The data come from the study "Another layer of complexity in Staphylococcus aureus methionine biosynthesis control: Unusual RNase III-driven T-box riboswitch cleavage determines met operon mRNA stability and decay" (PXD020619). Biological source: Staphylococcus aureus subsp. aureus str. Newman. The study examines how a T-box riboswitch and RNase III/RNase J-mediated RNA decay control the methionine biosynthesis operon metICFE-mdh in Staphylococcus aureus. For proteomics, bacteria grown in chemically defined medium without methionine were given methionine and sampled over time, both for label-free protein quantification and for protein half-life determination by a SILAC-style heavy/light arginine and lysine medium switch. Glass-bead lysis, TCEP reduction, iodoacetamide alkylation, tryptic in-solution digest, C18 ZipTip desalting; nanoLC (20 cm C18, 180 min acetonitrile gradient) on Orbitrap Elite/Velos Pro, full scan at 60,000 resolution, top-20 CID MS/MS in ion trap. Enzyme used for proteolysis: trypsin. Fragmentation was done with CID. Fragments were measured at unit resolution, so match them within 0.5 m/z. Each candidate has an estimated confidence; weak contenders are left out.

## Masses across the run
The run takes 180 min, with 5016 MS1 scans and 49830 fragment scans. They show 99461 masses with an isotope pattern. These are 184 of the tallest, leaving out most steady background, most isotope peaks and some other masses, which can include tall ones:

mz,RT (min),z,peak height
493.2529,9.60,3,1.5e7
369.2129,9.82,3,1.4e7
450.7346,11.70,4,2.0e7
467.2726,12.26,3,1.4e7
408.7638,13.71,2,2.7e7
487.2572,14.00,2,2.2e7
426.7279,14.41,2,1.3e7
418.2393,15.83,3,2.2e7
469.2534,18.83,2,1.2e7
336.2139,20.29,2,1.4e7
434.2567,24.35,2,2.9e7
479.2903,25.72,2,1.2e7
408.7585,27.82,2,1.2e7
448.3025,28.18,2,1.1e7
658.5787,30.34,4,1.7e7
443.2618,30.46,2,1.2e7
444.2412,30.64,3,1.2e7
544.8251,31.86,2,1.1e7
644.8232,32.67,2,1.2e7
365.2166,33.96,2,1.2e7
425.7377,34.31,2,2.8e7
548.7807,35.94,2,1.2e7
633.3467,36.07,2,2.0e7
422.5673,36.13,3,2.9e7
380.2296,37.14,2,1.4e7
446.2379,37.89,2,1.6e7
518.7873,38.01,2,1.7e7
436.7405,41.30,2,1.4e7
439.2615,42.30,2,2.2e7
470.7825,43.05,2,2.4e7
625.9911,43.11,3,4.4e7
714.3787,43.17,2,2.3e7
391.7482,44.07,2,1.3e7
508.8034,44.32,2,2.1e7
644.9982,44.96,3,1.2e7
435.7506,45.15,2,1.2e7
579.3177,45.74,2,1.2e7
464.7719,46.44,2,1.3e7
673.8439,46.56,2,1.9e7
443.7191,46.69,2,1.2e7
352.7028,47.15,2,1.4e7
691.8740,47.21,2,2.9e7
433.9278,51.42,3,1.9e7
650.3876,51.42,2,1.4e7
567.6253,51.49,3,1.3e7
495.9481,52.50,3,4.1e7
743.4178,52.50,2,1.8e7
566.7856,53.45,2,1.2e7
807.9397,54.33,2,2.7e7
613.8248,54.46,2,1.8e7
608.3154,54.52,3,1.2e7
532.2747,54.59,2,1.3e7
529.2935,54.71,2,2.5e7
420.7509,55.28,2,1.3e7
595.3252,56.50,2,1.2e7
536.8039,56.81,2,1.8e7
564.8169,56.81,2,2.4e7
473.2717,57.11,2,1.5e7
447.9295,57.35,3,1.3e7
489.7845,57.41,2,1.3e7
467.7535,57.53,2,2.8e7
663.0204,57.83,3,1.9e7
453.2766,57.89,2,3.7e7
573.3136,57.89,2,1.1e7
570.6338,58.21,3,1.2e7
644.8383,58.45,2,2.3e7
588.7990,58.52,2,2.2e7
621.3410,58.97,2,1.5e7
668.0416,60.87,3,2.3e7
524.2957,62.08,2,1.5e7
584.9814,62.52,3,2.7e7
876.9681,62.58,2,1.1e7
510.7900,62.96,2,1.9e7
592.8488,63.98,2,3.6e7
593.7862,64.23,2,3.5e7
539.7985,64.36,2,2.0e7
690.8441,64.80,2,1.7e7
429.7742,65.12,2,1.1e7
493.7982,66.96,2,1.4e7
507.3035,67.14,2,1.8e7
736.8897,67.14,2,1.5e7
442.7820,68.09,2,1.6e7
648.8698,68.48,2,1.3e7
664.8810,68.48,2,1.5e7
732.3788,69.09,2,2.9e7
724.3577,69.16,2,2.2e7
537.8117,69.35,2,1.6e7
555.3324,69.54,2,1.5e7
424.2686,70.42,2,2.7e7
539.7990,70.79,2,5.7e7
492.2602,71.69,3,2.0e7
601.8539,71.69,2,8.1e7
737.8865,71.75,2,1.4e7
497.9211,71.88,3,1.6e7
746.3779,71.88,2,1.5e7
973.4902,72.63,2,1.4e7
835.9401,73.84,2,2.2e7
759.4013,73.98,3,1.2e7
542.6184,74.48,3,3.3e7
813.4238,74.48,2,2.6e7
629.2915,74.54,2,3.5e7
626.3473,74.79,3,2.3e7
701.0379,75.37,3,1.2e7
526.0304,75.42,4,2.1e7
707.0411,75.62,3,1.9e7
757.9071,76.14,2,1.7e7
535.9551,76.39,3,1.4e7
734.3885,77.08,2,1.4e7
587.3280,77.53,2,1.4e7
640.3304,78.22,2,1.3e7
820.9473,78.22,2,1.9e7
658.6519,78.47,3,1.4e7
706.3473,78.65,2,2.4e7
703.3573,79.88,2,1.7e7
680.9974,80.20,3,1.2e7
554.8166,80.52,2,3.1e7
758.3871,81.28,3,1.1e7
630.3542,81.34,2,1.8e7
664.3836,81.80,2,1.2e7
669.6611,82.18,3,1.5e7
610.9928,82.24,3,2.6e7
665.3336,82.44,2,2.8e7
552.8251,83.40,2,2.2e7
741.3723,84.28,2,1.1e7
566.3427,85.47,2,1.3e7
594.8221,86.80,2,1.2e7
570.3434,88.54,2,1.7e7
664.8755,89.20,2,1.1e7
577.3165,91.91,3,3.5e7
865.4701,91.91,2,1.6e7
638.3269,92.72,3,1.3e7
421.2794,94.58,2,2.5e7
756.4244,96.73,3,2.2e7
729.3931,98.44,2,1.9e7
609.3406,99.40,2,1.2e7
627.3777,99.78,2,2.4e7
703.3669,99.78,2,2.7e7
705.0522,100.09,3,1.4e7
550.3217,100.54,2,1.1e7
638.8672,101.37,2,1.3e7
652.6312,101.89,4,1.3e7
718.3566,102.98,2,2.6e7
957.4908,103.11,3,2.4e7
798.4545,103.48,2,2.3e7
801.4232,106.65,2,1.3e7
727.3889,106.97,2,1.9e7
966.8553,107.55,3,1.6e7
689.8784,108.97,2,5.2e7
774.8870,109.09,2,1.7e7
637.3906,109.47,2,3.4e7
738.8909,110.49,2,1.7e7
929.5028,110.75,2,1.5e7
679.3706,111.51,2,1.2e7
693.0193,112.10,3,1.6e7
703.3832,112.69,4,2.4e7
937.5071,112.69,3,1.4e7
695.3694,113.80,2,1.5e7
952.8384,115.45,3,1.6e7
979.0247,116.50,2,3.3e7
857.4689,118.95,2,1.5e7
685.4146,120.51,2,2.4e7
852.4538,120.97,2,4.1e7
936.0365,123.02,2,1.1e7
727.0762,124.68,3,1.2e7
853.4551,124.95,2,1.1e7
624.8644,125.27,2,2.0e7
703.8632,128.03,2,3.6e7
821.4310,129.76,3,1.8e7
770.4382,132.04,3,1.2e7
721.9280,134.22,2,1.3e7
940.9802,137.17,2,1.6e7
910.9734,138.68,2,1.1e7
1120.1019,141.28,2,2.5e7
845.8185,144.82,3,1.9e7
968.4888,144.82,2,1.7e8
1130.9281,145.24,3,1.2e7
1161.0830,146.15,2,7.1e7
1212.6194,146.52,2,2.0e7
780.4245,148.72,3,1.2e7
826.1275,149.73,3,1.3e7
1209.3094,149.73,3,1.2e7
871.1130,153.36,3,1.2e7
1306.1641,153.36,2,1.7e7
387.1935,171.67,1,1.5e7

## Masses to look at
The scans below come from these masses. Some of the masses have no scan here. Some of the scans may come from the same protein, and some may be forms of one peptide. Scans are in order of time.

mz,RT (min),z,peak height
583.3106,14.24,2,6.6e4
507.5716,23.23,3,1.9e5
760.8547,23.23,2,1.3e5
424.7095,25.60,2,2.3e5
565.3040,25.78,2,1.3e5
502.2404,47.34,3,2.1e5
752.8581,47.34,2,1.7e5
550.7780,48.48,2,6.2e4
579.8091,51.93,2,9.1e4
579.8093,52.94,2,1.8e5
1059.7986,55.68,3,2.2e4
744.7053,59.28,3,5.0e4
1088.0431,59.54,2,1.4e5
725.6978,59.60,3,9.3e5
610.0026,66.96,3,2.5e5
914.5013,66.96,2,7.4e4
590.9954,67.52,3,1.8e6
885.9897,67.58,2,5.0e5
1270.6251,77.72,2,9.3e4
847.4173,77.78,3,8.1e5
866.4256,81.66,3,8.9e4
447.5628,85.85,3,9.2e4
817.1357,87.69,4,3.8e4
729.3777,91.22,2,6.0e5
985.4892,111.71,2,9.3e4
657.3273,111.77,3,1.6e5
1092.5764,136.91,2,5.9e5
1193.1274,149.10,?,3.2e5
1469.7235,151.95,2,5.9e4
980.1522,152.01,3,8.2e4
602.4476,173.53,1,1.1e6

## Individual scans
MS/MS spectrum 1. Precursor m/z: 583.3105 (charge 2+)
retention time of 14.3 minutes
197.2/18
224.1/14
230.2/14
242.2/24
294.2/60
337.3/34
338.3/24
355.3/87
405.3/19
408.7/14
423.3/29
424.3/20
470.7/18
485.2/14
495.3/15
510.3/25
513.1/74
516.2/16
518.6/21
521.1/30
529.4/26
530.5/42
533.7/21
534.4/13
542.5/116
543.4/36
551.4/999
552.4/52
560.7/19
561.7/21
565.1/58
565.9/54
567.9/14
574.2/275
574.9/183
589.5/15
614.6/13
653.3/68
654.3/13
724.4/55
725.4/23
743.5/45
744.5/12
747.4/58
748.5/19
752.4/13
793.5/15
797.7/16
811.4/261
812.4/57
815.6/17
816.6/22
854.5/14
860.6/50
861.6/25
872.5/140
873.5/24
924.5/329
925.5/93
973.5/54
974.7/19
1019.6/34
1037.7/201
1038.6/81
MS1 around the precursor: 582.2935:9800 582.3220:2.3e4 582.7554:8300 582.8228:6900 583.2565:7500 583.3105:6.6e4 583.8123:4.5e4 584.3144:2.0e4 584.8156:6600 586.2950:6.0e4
Peak identities:
294.2 → y2
423.3 → y3
653.3 → y5
724.4 → y6
811.4 → y7
924.5 → y8
1037.7 → y9
242.2 → b2
355.3 → b3
743.5 → b7
872.5 → b8
337.3 → b3-H2O
574.2 → prec-H2O^2+
654.3 → y5 isotope
744.5 → b7 isotope
812.4 → y7 isotope
873.5 → b8 isotope
925.5 → y8 isotope
1038.6 → y9 isotope
Sequences that fit:
  KLISATEEM[Oxidation]K [0.99]
Source protein: Serine--tRNA ligase (serS, A6QD48)

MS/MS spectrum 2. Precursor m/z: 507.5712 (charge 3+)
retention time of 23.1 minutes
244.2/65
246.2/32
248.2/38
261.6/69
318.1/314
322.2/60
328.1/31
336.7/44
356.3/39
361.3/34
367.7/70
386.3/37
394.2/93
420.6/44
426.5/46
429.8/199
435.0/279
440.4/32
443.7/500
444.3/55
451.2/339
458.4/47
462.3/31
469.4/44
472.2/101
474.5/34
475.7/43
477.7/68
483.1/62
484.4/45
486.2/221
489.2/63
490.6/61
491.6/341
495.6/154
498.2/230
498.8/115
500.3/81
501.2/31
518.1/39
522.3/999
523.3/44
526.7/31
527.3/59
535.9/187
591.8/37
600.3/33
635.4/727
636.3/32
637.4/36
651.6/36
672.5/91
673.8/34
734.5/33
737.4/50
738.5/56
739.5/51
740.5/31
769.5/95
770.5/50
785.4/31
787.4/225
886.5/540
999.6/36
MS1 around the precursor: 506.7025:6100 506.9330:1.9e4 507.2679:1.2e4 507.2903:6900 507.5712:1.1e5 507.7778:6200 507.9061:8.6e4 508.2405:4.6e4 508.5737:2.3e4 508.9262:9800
Peak identities:
322.2 → y2
451.2 → y3
522.3 → y4
635.4 → y5
318.1 → y5^2+
734.5 → y6
367.7 → y6^2+
486.2 → b4
336.7 → b6^2+
787.4 → b7
394.2 → b7^2+
886.5 → b8
443.7 → b8^2+
999.6 → b9
500.3 → b9^2+
535.9 → b10^2+
600.3 → b11^2+
673.8 → b12^2+
435.0 → b8-H2O^2+
523.3 → y4 isotope
636.3 → y5 isotope
Sequences that fit:
  NKENADDVIAEM[Oxidation]R [0.99]
Source protein: Serine--tRNA ligase (serS, A6QD48)

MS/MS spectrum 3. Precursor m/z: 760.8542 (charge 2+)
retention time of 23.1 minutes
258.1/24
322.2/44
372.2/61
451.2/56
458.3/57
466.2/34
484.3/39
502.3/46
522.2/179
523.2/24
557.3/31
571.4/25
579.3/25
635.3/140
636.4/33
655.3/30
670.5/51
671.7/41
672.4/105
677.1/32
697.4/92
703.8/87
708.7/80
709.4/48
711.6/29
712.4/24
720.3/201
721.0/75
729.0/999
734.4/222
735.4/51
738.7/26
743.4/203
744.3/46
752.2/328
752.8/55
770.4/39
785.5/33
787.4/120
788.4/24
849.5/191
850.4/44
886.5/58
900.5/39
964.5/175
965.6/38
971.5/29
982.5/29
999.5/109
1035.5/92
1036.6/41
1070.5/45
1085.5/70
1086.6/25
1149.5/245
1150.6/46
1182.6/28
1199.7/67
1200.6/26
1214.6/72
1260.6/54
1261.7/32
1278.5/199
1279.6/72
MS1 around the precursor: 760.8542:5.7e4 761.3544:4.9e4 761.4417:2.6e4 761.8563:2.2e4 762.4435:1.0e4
Same neutral mass as scan 2, in a different charge state and at about the same time. Recurring here: that scan's b7, b8, b9, y2, y3, y4, y5 and y6.
Peak identities:
322.2 → y2
451.2 → y3
522.2 → y4
635.3 → y5
734.4 → y6
849.5 → y7
964.5 → y8
1035.5 → y9
1149.5 → y10
1278.5 → y11
703.8 → y12^2+
372.2 → b3
557.3 → b5
672.4 → b6
787.4 → b7
886.5 → b8
999.5 → b9
1070.5 → b10
1199.7 → b11
1260.6 → y11-H2O
655.3 → b6-NH3
770.4 → b7-NH3
982.5 → b9-NH3
1182.6 → b11-NH3
458.3 → a4
971.5 → a9
752.2 → prec-H2O^2+
523.2 → y4 isotope
636.4 → y5 isotope
735.4 → y6 isotope
788.4 → b7 isotope
850.4 → y7 isotope
965.6 → y8 isotope
1036.6 → y9 isotope
1150.6 → y10 isotope
1200.6 → b11 isotope
1279.6 → y11 isotope
Sequences that fit:
  NKENADDVIAEM[Oxidation]R [0.99]
Source protein: Serine--tRNA ligase (serS, A6QD48)

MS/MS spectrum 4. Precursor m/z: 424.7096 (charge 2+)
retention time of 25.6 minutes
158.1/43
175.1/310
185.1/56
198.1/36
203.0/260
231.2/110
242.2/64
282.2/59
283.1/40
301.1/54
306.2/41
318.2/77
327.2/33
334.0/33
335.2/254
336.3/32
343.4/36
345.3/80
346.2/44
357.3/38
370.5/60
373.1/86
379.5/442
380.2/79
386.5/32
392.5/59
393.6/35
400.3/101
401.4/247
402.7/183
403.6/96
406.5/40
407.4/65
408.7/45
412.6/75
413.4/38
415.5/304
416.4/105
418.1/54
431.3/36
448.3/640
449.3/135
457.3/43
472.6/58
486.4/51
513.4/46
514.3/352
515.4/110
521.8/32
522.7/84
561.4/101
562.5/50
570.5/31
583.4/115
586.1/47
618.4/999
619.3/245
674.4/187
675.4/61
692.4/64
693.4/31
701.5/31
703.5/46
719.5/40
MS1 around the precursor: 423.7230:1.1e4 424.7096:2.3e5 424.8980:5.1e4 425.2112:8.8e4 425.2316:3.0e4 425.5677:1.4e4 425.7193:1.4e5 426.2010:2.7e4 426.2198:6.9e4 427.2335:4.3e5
Peak identities:
175.1 → y1
335.2 → y2
448.3 → y3
561.4 → y4
618.4 → y5
231.2 → b2
514.3 → b5
674.4 → b6
158.1 → y1-NH3
318.2 → y2-NH3
431.3 → y3-NH3
203.0 → a2
415.5 → prec-H2O^2+
449.3 → y3 isotope
515.4 → b5 isotope
562.5 → y4 isotope
619.3 → y5 isotope
675.4 → b6 isotope
Sequences that fit:
  M[Oxidation]T[Dehydrated]GILC[Carbamidomethyl]R [0.90]
Source protein: Serine--tRNA ligase (serS, A6QD48)

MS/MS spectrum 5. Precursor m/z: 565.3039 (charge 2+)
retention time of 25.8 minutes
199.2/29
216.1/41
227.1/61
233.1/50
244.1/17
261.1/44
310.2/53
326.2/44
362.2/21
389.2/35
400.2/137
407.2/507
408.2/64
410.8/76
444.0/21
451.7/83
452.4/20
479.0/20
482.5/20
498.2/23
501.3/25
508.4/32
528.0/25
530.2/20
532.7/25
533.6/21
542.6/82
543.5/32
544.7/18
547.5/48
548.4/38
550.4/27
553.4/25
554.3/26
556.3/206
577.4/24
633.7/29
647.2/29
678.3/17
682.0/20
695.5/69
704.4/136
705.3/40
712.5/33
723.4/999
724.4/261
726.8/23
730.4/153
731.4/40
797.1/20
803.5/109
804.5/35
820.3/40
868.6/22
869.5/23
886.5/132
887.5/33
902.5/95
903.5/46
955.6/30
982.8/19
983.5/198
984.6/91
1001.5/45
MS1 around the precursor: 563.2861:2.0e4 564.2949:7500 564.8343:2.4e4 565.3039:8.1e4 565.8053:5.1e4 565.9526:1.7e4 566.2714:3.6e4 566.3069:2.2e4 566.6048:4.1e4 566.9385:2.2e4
Peak identities:
310.2 → y2
407.2 → y3
730.4 → y6
886.5 → y7
244.1 → b2
400.2 → b3
723.4 → b6
983.5 → b8
389.2 → y3-H2O
868.6 → y7-H2O
869.5 → y7-NH3
577.4 → b5-NH3
803.5 → b7-NH3
216.1 → a2
556.3 → prec-H2O^2+
408.2 → y3 isotope
724.4 → b6 isotope
731.4 → y6 isotope
804.5 → b7-NH3 isotope
887.5 → y7 isotope
984.6 → b8 isotope
Sequences that fit:
  [Carbamidomethyl]-SVRPPEPYK [0.70]
  something else [0.30]
Source protein: Large ribosomal subunit protein uL6 (rplF, A6QJ77), if the peptide is right

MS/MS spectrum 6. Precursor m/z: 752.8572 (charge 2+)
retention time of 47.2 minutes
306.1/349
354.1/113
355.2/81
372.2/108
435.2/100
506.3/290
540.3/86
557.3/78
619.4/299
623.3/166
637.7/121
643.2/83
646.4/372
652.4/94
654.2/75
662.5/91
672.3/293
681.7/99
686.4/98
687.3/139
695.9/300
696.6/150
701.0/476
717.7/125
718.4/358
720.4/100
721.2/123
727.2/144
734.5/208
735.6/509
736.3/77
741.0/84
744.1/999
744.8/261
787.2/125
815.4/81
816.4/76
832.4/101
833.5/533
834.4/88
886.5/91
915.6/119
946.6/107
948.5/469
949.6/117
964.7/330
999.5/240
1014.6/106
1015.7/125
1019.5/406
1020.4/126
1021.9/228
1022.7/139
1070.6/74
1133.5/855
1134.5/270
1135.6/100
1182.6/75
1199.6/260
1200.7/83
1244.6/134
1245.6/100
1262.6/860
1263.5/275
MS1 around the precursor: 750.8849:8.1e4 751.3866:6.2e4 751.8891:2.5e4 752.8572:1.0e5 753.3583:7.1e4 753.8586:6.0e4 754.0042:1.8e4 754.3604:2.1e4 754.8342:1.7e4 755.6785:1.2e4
Compared with scan 2, the neutral mass is about 15.99 Da lighter. Recurring here: that scan's b7, b8 and b9. Shifted by that mass: that scan's y2 to 306.1, y3 to 435.2, y4 to 506.3, y5 to 619.4, y6 to 718.4.
Peak identities:
306.1 → y2
435.2 → y3
506.3 → y4
619.4 → y5
718.4 → y6
833.5 → y7
948.5 → y8
1019.5 → y9
1133.5 → y10
1262.6 → y11
695.9 → y12^2+
372.2 → b3
557.3 → b5
672.3 → b6
787.2 → b7
886.5 → b8
999.5 → b9
1070.6 → b10
1199.6 → b11
1244.6 → y11-H2O
354.1 → b3-H2O
540.3 → b5-NH3
654.2 → b6-H2O
1182.6 → b11-NH3
744.1 → prec-H2O^2+
834.4 → y7 isotope
949.6 → y8 isotope
1020.4 → y9 isotope
1134.5 → y10 isotope
1200.7 → b11 isotope
1245.6 → y11-H2O isotope
1263.5 → y11 isotope
Sequences that fit:
  NKENADDVIAEMR [0.99]
Source protein: Serine--tRNA ligase (serS, A6QD48)

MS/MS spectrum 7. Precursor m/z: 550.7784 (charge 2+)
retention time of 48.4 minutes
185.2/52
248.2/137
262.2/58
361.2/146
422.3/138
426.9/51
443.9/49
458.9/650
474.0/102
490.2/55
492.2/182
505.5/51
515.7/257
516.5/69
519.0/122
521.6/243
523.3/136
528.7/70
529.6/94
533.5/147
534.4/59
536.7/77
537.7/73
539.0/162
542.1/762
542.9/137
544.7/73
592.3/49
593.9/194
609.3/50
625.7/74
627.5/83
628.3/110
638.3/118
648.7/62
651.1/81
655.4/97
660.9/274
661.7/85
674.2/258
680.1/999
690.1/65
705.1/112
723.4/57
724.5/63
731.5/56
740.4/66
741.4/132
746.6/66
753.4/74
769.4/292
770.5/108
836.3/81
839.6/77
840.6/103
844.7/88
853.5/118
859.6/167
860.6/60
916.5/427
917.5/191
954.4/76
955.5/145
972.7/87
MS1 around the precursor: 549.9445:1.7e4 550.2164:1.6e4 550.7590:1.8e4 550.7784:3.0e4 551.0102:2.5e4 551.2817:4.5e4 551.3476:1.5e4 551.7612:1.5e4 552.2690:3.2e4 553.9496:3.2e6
Peak identities:
248.2 → y2
361.2 → y3
492.2 → y4
655.4 → y5
769.4 → y6
916.5 → y7
458.9 → y7^2+
185.2 → b2
609.3 → b5
740.4 → b6
853.5 → b7
954.4 → b8
638.3 → y5-NH3
592.3 → b5-NH3
723.4 → b6-NH3
836.3 → b7-NH3
542.1 → prec-H2O^2+
770.5 → y6 isotope
917.5 → y7 isotope
Sequences that fit:
  ALM[Oxidation]NYMITK [0.99]
Source protein: Serine--tRNA ligase (serS, A6QD48)

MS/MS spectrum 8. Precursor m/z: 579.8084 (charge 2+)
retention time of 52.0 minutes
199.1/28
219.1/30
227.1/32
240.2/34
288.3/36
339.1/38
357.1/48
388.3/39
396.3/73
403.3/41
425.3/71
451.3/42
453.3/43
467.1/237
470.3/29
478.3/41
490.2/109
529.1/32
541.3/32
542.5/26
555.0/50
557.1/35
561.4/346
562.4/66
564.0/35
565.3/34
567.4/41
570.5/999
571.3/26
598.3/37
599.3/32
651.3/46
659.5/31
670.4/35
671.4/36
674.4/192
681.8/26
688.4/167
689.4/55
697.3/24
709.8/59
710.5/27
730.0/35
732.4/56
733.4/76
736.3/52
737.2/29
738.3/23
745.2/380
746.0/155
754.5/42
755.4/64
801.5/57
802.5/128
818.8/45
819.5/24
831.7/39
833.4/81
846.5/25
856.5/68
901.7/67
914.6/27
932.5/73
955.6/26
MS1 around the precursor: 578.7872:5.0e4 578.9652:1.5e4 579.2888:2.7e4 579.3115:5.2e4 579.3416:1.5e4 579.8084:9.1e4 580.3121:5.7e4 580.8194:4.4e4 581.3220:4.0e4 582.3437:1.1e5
Peak identities:
288.3 → y2
403.3 → y3
490.2 → y4
561.4 → y5
674.4 → y6
745.2 → y7
802.5 → y8
901.7 → y9
357.1 → b3
598.3 → b6
240.2 → b2-H2O
339.1 → b3-H2O
396.3 → b4-H2O
467.1 → b5-H2O
651.3 → b7-H2O
570.5 → prec-H2O^2+
562.4 → y5 isotope
Sequences that fit:
  EQVGALASN[Deamidated]IR [0.98]
Source protein: Large ribosomal subunit protein uL6 (rplF, A6QJ77)

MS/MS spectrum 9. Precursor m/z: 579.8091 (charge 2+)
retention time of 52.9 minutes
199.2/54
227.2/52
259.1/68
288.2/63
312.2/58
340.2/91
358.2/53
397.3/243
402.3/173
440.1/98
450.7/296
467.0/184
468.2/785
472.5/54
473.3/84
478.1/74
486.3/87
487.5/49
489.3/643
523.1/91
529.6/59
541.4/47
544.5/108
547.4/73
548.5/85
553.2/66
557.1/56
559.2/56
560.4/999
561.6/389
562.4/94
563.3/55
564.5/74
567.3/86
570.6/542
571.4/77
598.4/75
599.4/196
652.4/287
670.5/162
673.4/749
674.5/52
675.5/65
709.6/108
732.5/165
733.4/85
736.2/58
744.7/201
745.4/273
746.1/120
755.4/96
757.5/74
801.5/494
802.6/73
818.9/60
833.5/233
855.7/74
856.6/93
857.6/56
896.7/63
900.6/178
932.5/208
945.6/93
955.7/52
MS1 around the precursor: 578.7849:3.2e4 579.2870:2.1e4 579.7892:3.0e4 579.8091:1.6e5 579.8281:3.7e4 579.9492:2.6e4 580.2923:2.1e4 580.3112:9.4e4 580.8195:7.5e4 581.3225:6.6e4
Peak identities:
288.2 → y2
402.3 → y3
489.3 → y4
560.4 → y5
673.4 → y6
801.5 → y8
900.6 → y9
259.1 → b2
358.2 → b3
486.3 → b5
599.4 → b6
670.5 → b7
757.5 → b8
340.2 → b3-H2O
397.3 → b4-H2O
468.2 → b5-H2O
652.4 → b7-H2O
570.6 → prec-H2O^2+
674.5 → y6 isotope
802.6 → y8 isotope
Sequences that fit:
  EQ[Deamidated]VGALASNIR [0.98]
Source protein: Large ribosomal subunit protein uL6 (rplF, A6QJ77)

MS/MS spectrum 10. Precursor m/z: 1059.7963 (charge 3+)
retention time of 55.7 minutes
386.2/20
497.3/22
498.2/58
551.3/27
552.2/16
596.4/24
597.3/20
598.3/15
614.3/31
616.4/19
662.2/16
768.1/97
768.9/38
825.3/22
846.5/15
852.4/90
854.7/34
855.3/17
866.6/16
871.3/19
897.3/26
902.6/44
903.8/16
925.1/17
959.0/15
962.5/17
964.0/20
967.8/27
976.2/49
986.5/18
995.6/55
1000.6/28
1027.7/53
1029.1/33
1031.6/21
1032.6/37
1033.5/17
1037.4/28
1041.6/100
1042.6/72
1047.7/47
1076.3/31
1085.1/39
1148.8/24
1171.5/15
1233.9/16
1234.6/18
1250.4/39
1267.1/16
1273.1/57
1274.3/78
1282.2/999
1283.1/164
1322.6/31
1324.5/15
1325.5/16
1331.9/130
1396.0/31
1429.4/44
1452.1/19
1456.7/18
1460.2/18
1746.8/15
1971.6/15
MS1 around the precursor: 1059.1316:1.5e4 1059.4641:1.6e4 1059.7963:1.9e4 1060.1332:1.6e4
Peak identities: no assignments
Sequences that fit: none found

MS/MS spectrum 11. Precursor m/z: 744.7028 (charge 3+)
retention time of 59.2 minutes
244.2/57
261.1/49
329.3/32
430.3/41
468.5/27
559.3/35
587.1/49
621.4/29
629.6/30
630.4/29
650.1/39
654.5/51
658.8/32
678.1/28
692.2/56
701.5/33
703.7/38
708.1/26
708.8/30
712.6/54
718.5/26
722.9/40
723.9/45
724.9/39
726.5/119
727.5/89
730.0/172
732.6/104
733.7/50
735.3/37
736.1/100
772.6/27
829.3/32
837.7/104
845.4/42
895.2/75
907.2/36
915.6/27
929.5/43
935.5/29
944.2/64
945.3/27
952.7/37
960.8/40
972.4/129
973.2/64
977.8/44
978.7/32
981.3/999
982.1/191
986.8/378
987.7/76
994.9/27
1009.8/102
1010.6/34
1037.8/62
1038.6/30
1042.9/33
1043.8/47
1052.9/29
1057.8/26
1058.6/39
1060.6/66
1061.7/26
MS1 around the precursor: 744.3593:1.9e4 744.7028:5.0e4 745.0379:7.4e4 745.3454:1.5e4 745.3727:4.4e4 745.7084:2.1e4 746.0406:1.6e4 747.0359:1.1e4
Peak identities:
261.1 → y2
732.6 → y6
845.4 → y7
1060.6 → y9
837.7 → y14^2+
981.3 → y17^2+
329.3 → b3
559.3 → b5
929.5 → b8
986.8 → b17^2+
972.4 → y17-H2O^2+ or y17-NH3^2+
733.7 → y6 isotope
1061.7 → y9 isotope
Sequences that fit:
  [Carbamidomethyl]-TLGDDIKEKDSQLNEIDNK [0.85]
  something else [0.15]
Source protein: Serine--tRNA ligase (serS, A6QD48)

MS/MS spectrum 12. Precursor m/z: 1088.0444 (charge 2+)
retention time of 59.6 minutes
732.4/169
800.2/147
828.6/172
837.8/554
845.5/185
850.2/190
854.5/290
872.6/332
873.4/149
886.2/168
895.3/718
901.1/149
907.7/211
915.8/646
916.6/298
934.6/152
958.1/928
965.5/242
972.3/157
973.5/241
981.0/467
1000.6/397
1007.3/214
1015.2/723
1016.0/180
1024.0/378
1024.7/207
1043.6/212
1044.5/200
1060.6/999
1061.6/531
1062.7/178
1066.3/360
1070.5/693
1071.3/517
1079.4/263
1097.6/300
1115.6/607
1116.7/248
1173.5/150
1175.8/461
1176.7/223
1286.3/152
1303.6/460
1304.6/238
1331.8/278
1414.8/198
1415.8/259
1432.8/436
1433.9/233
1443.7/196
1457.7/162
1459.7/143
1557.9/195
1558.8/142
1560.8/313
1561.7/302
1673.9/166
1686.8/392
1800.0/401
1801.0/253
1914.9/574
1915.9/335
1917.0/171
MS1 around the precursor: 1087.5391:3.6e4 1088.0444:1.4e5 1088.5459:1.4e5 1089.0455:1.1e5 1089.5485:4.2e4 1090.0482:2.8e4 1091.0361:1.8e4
Relative to scan 11, the neutral mass is about 57.01 Da lighter. The peaks in common include scan 11's y6, y7, y9, y14^2+ and y17^2+. Moved by the same mass, divided by the ion's charge: scan 11's b8 to 872.6, b17^2+ to 958.1.
Peak identities:
732.4 → y6
845.5 → y7
973.5 → y8
1060.6 → y9
1303.6 → y11
1432.8 → y12
1560.8 → y13
1673.9 → y14
837.8 → y14^2+
895.3 → y15^2+
981.0 → y17^2+
872.6 → b8
1000.6 → b9
1115.6 → b10
1443.7 → b13
1557.9 → b14
1686.8 → b15
1800.0 → b16
1914.9 → b17
958.1 → b17^2+
1015.2 → b18^2+
1043.6 → y9-NH3
1414.8 → y12-H2O
828.6 → y14-H2O^2+
854.5 → b8-H2O
1097.6 → b10-H2O
1415.8 → a13 or y12-NH3
1079.4 → prec-H2O^2+
873.4 → b8 isotope
1061.6 → y9 isotope
1116.7 → b10 isotope
1304.6 → y11 isotope
1433.9 → y12 isotope
1558.8 → b14 isotope
1561.7 → y13 isotope
1801.0 → b16 isotope
1915.9 → b17 isotope
Sequences that fit:
  TLGDDIKEKDSQLNEIDNK [0.99]
Source protein: Serine--tRNA ligase (serS, A6QD48)

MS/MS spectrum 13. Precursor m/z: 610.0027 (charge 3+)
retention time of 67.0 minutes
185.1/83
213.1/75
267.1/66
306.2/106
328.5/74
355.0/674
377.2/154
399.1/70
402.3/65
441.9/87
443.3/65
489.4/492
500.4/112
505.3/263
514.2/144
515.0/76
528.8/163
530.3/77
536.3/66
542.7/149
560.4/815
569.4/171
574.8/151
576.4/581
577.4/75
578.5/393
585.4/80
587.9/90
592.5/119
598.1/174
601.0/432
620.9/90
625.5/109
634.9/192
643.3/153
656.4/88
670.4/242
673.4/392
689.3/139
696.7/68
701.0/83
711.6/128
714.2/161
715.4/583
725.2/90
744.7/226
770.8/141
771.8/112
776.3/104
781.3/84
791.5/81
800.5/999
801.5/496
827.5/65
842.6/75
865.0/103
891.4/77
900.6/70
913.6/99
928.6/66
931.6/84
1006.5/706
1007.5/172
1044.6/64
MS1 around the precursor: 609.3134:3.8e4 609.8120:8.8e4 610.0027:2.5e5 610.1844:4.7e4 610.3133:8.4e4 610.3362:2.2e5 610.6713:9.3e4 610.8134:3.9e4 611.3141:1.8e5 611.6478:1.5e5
Peak identities:
402.3 → y3
489.4 → y4
560.4 → y5
673.4 → y6
900.6 → y9
715.4 → y13^2+
865.0 → y16^2+
928.6 → b8
578.5 → b11^2+
634.9 → b12^2+
670.4 → b13^2+
714.2 → b14^2+
770.8 → b15^2+
827.5 → b16^2+
656.4 → y6-NH3
441.9 → y9-H2O^2+
791.5 → y15-H2O^2+
505.3 → b9-H2O^2+
569.4 → b11-H2O^2+
800.5 → b7 or y15^2+
Sequences that fit:
  VEGISK[Carbamidomethyl]EQVGALASNIR [0.25]
  [Carbamidomethyl]-VEGISKEQVGALASNIR [0.20]
  VEGISKE[Carbamidomethyl]QVGALASNIR [0.10]
  something else [0.45]
Source protein: Large ribosomal subunit protein uL6 (rplF, A6QJ77), if the peptide is right

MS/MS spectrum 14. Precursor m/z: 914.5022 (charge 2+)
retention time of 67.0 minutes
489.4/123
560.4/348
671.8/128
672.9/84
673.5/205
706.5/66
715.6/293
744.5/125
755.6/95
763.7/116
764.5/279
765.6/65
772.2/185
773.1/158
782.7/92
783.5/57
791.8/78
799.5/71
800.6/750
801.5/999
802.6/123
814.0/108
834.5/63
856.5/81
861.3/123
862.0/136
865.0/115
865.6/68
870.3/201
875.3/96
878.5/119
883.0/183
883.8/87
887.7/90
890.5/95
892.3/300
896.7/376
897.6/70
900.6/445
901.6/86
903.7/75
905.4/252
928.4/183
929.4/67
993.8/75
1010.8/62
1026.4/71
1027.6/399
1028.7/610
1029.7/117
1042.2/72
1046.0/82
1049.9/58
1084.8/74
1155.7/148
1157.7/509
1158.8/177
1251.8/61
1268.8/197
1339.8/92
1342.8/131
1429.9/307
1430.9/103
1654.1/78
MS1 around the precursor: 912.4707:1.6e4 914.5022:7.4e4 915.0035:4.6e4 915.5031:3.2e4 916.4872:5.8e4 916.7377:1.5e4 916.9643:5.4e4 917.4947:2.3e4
Relative to scan 9, this peptide measures about 669.39 Da heavier. The peaks in common include scan 9's y4, y5, y6, y8 and y9. Moved by the same mass: that scan's b3 to 1027.6 (b9 here), b5 to 1155.7 (b11 here), b6 to 1268.8 (b12 here), b7 to 1339.8 (b13 here).
Peak identities:
489.4 → y4
560.4 → y5
673.5 → y6
744.5 → y7
801.5 → y8
900.6 → y9
1028.7 → y10
1157.7 → y11
1342.8 → y12
1429.9 → y13
715.6 → y13^2+
772.2 → y14^2+
865.0 → y16^2+
1027.6 → b9
1084.8 → b10
1155.7 → b11
1268.8 → b12
1339.8 → b13
1654.1 → b16
706.5 → y13-H2O^2+
1251.8 → b12-NH3
800.6 → y15^2+ or b7
905.4 → prec-H2O^2+
802.6 → y8 isotope
901.6 → y9 isotope
1029.7 → y10 isotope
1158.8 → y11 isotope
1430.9 → y13 isotope
Sequences that fit:
  VEGISK[Carbamidomethyl]EQVGALASNIR [0.85]
  something else [0.15]
Source protein: Large ribosomal subunit protein uL6 (rplF, A6QJ77)

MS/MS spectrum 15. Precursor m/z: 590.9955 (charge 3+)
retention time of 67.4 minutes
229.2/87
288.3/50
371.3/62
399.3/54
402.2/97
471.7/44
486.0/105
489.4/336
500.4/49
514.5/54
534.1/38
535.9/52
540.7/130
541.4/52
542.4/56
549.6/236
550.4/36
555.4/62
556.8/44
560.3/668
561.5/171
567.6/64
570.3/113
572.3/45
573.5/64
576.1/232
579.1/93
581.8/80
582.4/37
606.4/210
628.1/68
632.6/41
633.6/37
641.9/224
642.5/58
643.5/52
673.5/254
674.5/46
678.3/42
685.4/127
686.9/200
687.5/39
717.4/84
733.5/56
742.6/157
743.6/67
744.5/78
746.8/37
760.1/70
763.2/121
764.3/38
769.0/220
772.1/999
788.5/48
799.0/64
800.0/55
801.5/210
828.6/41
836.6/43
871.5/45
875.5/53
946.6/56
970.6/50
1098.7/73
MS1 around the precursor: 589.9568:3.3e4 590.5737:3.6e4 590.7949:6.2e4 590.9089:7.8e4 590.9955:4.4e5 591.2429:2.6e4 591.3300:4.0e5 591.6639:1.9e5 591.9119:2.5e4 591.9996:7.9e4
Against scan 14, the neutral mass is about 57.03 Da lighter. Shared peaks include that scan's y4, y5, y6, y7 and y8. Moved by the same mass, divided by the ion's charge: scan 14's b9 to 970.6, b11 to 1098.7, y13^2+ to 686.9, y16^2+ to 836.6.
Peak identities:
288.3 → y2
402.2 → y3
489.4 → y4
560.3 → y5
673.5 → y6
744.5 → y7
801.5 → y8
686.9 → y13^2+
772.1 → y15^2+
836.6 → y16^2+
229.2 → b2
399.3 → b4
871.5 → b8
970.6 → b9
486.0 → b9^2+
514.5 → b10^2+
1098.7 → b11
606.4 → b12^2+
641.9 → b13^2+
685.4 → b14^2+
742.6 → b15^2+
799.0 → b16^2+
542.4 → y5-H2O
570.3 → y11-H2O^2+
763.2 → y15-H2O^2+
561.5 → y5 isotope
674.5 → y6 isotope
Sequences that fit:
  VEGISKEQVGALASNIR [0.99]
Source protein: Large ribosomal subunit protein uL6 (rplF, A6QJ77)

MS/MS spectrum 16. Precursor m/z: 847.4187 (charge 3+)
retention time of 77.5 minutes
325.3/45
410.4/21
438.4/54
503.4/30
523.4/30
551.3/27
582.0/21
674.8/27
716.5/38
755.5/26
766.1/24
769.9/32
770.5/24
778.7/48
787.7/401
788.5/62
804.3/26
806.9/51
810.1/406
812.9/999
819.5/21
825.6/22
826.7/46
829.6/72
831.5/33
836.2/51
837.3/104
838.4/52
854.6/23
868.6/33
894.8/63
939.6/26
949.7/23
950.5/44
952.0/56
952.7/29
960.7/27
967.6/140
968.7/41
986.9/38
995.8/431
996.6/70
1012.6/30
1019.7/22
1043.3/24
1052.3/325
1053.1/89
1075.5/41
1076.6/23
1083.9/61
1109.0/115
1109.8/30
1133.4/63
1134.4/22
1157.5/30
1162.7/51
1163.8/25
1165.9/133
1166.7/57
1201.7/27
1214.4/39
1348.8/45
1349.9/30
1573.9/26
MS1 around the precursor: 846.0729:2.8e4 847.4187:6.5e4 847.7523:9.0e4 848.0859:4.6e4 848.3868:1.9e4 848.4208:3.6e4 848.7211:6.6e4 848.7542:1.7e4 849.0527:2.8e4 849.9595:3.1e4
Peak identities:
503.4 → y4
716.5 → y6
831.5 → y7
1162.7 → y10
1348.8 → y12
674.8 → y12^2+
1573.9 → y14
787.7 → y14^2+
837.3 → y15^2+
952.0 → y17^2+
995.8 → y18^2+
1052.3 → y19^2+
1109.0 → y20^2+
1165.9 → y21^2+
1214.4 → y22^2+
810.1 → y22^3+
325.3 → b3
438.4 → b4
551.3 → b5
868.6 → b8
967.6 → b9
1019.7 → b19^2+
949.7 → b9-H2O
950.5 → b9-NH3
968.7 → b9 isotope
1163.8 → y10 isotope
1349.9 → y12 isotope
Sequences that fit:
  IPNLISDDVPQGESDEDNVEVKK [0.99]
Source protein: Serine--tRNA ligase (serS, A6QD48)

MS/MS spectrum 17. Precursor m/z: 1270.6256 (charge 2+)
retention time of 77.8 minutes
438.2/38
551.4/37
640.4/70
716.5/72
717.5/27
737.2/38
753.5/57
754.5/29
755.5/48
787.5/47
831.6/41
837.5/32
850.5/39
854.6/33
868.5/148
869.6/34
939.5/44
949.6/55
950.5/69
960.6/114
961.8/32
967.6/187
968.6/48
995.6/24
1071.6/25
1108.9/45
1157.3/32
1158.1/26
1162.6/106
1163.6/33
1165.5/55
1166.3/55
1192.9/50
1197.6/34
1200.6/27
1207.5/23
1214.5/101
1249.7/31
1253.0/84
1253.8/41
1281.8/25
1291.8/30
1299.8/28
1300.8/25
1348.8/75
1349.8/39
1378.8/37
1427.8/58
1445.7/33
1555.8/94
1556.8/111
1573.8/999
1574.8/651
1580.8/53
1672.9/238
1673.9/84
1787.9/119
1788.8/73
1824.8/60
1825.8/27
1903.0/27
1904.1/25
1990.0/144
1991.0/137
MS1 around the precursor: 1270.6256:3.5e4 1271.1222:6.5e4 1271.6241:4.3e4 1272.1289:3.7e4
The same neutral mass as scan 16, in a different charge state and at about the same time. The peaks in common include that scan's y7, y10, y12, y14, y14^2+, y18^2+, y21^2+ and y22^2+.
Peak identities:
716.5 → y6
831.6 → y7
960.6 → y8
1162.6 → y10
1291.8 → y11
1348.8 → y12
1573.8 → y14
787.5 → y14^2+
1672.9 → y15
1787.9 → y16
1903.0 → y17
1990.0 → y18
995.6 → y18^2+
1165.5 → y21^2+
1214.5 → y22^2+
438.2 → b4
551.4 → b5
753.5 → b7
868.5 → b8
967.6 → b9
1249.7 → b12
1378.8 → b13
1580.8 → b15
1824.8 → b17
1555.8 → y14-H2O
1556.8 → y14-NH3
850.5 → b8-H2O
949.6 → b9-H2O
950.5 → b9-NH3
939.5 → a9
717.5 → y6 isotope
754.5 → b7 isotope
869.6 → b8 isotope
961.8 → y8 isotope
968.6 → b9 isotope
1163.6 → y10 isotope
1349.8 → y12 isotope
1574.8 → y14 isotope
1673.9 → y15 isotope
1788.8 → y16 isotope
1825.8 → b17 isotope
1904.1 → y17 isotope
1991.0 → y18 isotope
Sequences that fit:
  IPNLISDDVPQGESDEDNVEVKK [0.99]
Source protein: Serine--tRNA ligase (serS, A6QD48)

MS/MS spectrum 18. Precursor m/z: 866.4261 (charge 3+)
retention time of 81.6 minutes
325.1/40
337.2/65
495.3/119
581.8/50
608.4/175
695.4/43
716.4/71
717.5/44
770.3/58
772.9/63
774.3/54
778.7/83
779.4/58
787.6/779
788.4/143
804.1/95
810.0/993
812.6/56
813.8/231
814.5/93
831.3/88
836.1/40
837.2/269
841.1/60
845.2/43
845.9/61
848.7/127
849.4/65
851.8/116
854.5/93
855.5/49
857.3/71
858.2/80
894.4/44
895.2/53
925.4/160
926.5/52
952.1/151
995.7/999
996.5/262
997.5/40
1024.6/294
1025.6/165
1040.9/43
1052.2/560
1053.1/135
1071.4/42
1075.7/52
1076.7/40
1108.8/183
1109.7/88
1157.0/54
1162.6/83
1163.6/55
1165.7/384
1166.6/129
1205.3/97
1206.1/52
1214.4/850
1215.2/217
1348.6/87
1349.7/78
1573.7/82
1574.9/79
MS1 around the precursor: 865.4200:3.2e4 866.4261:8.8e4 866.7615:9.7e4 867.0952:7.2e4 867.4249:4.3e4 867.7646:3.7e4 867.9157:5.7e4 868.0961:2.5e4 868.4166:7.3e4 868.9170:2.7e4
Against scan 17, this peptide measures about 57.02 Da heavier. The peaks in common include scan 17's y7, y10, y12, y14, y14^2+, y18^2+, y21^2+ and y22^2+. Moved by the same mass: scan 17's b4 to 495.3, b5 to 608.4, b8 to 925.4, b9 to 1024.6.
Peak identities:
716.4 → y6
831.3 → y7
1075.7 → y9
1162.6 → y10
581.8 → y10^2+
1348.6 → y12
1573.7 → y14
787.6 → y14^2+
837.2 → y15^2+
894.4 → y16^2+
952.1 → y17^2+
995.7 → y18^2+
1052.2 → y19^2+
1108.8 → y20^2+
1165.7 → y21^2+
1214.4 → y22^2+
810.0 → y22^3+
495.3 → b4
608.4 → b5
695.4 → b6
925.4 → b8
1024.6 → b9
814.5 → y7-NH3
1205.3 → y22-H2O^2+
926.5 → b8 isotope
1025.6 → b9 isotope
1076.7 → y9 isotope
1163.6 → y10 isotope
1349.7 → y12 isotope
1574.9 → y14 isotope
Sequences that fit:
  [Carbamidomethyl]-IPNLISDDVPQGESDEDNVEVKK [0.85]
  something else [0.15]
Source protein: Serine--tRNA ligase (serS, A6QD48)

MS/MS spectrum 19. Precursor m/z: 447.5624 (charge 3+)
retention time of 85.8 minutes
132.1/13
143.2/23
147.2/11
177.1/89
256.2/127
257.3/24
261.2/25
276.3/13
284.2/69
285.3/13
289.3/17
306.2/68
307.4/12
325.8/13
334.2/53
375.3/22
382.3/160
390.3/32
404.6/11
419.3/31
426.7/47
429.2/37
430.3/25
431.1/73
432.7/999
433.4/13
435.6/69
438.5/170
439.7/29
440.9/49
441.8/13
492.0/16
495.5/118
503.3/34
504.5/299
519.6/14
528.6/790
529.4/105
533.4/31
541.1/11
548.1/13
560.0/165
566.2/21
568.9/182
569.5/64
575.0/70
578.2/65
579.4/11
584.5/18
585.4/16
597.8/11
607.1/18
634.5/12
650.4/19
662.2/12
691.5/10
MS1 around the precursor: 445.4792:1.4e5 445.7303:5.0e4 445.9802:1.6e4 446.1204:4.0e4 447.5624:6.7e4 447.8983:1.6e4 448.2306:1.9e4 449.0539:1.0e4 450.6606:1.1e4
Peak identities:
375.3 → y3
503.3 → y4
382.3 → y6^2+
504.5 → y8^2+
568.9 → y9^2+
334.2 → b2
578.2 → b4
533.4 → b8^2+
495.5 → y8-H2O^2+
177.1 → a1
306.2 → a2
Sequences that fit:
  [Carbamidomethyl]-FEEDLFKVEK [0.85]
  something else [0.15]
Source protein: Serine--tRNA ligase (serS, A6QD48)

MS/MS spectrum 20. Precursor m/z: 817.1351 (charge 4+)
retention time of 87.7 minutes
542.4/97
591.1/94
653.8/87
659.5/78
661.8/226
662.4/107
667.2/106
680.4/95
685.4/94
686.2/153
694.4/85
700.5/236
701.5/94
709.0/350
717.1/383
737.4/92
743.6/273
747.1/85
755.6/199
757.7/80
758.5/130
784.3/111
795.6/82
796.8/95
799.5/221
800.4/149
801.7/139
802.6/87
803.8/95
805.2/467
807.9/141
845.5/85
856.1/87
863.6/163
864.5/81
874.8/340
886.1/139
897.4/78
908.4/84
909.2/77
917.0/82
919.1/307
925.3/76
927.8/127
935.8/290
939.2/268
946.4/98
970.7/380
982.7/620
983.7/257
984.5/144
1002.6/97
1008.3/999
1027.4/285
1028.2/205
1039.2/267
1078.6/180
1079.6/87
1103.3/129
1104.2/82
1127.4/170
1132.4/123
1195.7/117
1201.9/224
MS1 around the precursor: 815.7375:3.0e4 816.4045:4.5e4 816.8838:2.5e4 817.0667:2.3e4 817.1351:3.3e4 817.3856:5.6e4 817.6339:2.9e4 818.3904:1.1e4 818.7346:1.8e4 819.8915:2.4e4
Peak identities:
542.4 → y5
700.5 → y7
863.6 → y8
917.0 → y17^2+
662.4 → b6
717.1 → b12^2+
886.1 → b15^2+
935.8 → b16^2+
757.7 → b20^3+
1201.9 → b21^2+
874.8 → b23^3+
701.5 → y7 isotope
864.5 → y8 isotope
Sequences that fit:
  HTTQHGYTEM[Oxidation]MVPQLVNADTMYGTGQLPK as its M+1 isotope [0.35]
  HTTQHGYTEMM[Oxidation]VPQLVNADTMYGTGQLPK as its M+1 isotope [0.35]
  HTTQHGYTEMMVPQLVNADTM[Oxidation]YGTGQLPK as its M+1 isotope [0.10]
  something else [0.20]
Source protein: Serine--tRNA ligase (serS, A6QD48), if the peptide is right

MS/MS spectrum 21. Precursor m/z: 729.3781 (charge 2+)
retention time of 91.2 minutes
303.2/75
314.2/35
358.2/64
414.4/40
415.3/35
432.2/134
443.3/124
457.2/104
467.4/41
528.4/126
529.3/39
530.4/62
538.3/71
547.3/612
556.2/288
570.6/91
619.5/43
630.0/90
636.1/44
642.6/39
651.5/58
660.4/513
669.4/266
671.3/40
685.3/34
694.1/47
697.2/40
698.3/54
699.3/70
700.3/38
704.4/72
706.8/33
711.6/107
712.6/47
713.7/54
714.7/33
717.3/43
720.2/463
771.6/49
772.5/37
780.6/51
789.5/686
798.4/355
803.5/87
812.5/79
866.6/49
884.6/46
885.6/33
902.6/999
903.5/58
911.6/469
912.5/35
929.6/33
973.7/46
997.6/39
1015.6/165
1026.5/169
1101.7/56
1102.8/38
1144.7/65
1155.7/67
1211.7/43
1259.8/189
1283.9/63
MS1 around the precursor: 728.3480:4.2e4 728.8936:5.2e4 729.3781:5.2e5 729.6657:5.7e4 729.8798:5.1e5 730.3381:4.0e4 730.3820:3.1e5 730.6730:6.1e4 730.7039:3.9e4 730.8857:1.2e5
Peak identities:
303.2 → y2
432.2 → y3
547.3 → y4
660.4 → y5
789.5 → y6
902.6 → y7
1015.6 → y8
1144.7 → y9
1259.8 → y10
314.2 → b3
443.3 → b4
556.2 → b5
669.4 → b6
798.4 → b7
911.6 → b8
1026.5 → b9
1155.7 → b10
884.6 → y7-H2O
997.6 → y8-H2O
538.3 → b5-H2O
651.5 → b6-H2O
780.6 → b7-H2O
528.4 → a5
720.2 → prec-H2O^2+
885.6 → y7-H2O isotope
903.5 → y7 isotope
912.5 → b8 isotope
Sequences that fit:
  VVDEILELDEQR [0.99]
Source protein: Serine--tRNA ligase (serS, A6QD48)

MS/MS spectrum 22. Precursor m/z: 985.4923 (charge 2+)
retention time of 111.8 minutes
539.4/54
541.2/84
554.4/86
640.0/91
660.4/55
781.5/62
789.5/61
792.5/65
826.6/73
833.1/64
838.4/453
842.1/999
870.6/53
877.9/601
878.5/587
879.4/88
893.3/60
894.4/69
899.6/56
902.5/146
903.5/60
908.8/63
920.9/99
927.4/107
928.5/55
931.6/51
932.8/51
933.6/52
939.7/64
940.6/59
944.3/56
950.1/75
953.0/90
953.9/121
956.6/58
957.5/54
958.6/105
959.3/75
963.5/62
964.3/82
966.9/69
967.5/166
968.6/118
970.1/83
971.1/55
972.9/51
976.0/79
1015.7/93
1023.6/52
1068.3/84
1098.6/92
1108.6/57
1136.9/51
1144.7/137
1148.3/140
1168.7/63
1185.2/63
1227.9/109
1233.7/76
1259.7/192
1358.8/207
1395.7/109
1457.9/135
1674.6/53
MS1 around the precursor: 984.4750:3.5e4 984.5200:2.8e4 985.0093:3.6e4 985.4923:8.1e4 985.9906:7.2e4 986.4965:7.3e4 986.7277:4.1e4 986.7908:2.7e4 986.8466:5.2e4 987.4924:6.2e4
Compared with scan 21, the neutral mass is about 512.23 Da heavier. Recurring here: that scan's y5, y6, y7, y8, y9 and y10. Shifted by that mass: that scan's b3 to 826.6 (b8 here).
Peak identities:
660.4 → y5
789.5 → y6
902.5 → y7
1015.7 → y8
1144.7 → y9
1259.7 → y10
1358.8 → y11
1457.9 → y12
842.1 → y14^2+
899.6 → y15^2+
826.6 → b8
903.5 → y7 isotope
Sequences that fit:
  GDDPKVVDEILELDEQR [0.99]
Source protein: Serine--tRNA ligase (serS, A6QD48)

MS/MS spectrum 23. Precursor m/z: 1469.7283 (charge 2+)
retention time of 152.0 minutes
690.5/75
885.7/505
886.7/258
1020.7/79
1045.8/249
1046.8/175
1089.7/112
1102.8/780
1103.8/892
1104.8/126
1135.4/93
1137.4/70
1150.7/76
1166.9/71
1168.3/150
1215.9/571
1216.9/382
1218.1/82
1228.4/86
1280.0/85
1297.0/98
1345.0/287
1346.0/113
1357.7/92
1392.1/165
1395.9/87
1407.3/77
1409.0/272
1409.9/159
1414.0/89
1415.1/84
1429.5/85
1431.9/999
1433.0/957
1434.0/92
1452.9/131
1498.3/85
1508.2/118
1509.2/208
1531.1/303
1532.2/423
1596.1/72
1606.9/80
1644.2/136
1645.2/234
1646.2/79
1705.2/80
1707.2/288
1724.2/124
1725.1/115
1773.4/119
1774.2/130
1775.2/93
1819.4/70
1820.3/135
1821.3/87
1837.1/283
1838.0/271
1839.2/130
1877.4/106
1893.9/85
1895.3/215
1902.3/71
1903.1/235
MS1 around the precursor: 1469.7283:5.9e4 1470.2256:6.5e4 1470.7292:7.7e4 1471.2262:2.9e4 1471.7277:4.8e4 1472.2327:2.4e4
Peak identities:
885.7 → y8
1045.8 → y9
1102.8 → y10
1215.9 → y11
1345.0 → y12
1431.9 → y13
1531.1 → y14
1644.2 → y15
1902.3 → y17
1166.9 → b9
1409.0 → b11
1837.1 → b15
1020.7 → b8-NH3
886.7 → y8 isotope
1046.8 → y9 isotope
1216.9 → y11 isotope
1346.0 → y12 isotope
1409.9 → b11 isotope
1433.0 → y13 isotope
1838.0 → b15 isotope
Sequences that fit:
  IQEELNYFEEIVSEIGC[Carbamidomethyl]PVIDVSQK [0.90]
Source protein: Putative pyruvate, phosphate dikinase regulatory protein (NWMN_1466, A6QHA6) (or a close relative)

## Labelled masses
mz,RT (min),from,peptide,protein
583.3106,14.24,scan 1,KLISATEEM[Oxidation]K,serS
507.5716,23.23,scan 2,NKENADDVIAEM[Oxidation]R,serS
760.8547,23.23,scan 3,NKENADDVIAEM[Oxidation]R,serS
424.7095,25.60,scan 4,M[Oxidation]T[Dehydrated]GILC[Carbamidomethyl]R,serS
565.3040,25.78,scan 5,[Carbamidomethyl]-SVRPPEPYK (uncertain),"rplF, if the peptide is right"
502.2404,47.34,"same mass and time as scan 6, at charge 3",NKENADDVIAEMR,serS
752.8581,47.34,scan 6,NKENADDVIAEMR,serS
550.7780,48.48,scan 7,ALM[Oxidation]NYMITK,serS
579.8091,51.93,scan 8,EQVGALASN[Deamidated]IR,rplF
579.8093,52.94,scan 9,EQ[Deamidated]VGALASNIR,rplF
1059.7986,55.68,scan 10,no label,-
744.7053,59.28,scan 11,[Carbamidomethyl]-TLGDDIKEKDSQLNEIDNK,serS
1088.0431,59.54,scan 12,TLGDDIKEKDSQLNEIDNK,serS
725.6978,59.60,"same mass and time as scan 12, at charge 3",TLGDDIKEKDSQLNEIDNK,serS
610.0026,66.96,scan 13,VEGISK[Carbamidomethyl]EQVGALASNIR (only a guess),"rplF, if the peptide is right"
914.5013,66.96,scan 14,VEGISK[Carbamidomethyl]EQVGALASNIR,rplF
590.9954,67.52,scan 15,VEGISKEQVGALASNIR,rplF
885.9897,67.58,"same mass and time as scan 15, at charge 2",VEGISKEQVGALASNIR,rplF
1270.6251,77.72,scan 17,IPNLISDDVPQGESDEDNVEVKK,serS
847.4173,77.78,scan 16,IPNLISDDVPQGESDEDNVEVKK,serS
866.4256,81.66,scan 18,[Carbamidomethyl]-IPNLISDDVPQGESDEDNVEVKK,serS
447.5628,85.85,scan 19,[Carbamidomethyl]-FEEDLFKVEK,serS
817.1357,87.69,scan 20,HTTQHGYTEM[Oxidation]MVPQLVNADTMYGTGQLPK as its M+1 isotope (only a guess),"serS, if the peptide is right"
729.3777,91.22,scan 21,VVDEILELDEQR,serS
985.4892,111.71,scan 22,GDDPKVVDEILELDEQR,serS
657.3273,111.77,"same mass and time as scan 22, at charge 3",GDDPKVVDEILELDEQR,serS
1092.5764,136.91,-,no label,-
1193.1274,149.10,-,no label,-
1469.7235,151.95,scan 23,IQEELNYFEEIVSEIGC[Carbamidomethyl]PVIDVSQK,NWMN_1466 (or a close relative)
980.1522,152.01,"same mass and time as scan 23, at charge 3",IQEELNYFEEIVSEIGC[Carbamidomethyl]PVIDVSQK,NWMN_1466 (or a close relative)
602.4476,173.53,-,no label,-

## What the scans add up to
- Scans 1, 2, 3, 4, 6, 7, 11, 12, 16, 17, 18, 19, 21 and 22: 9 peptides of Serine--tRNA ligase (serS, A6QD48). These scans cover residues 22-38, 40-49, 65-126, 176-184 and 214-223 of its 428 residues. Scan 20 may belong here too.
- Scans 8, 9, 14 and 15: 2 peptides of Large ribosomal subunit protein uL6 (rplF, A6QJ77). These scans cover residues 133-149 of its 178 residues. Scans 5 and 13 may belong here too.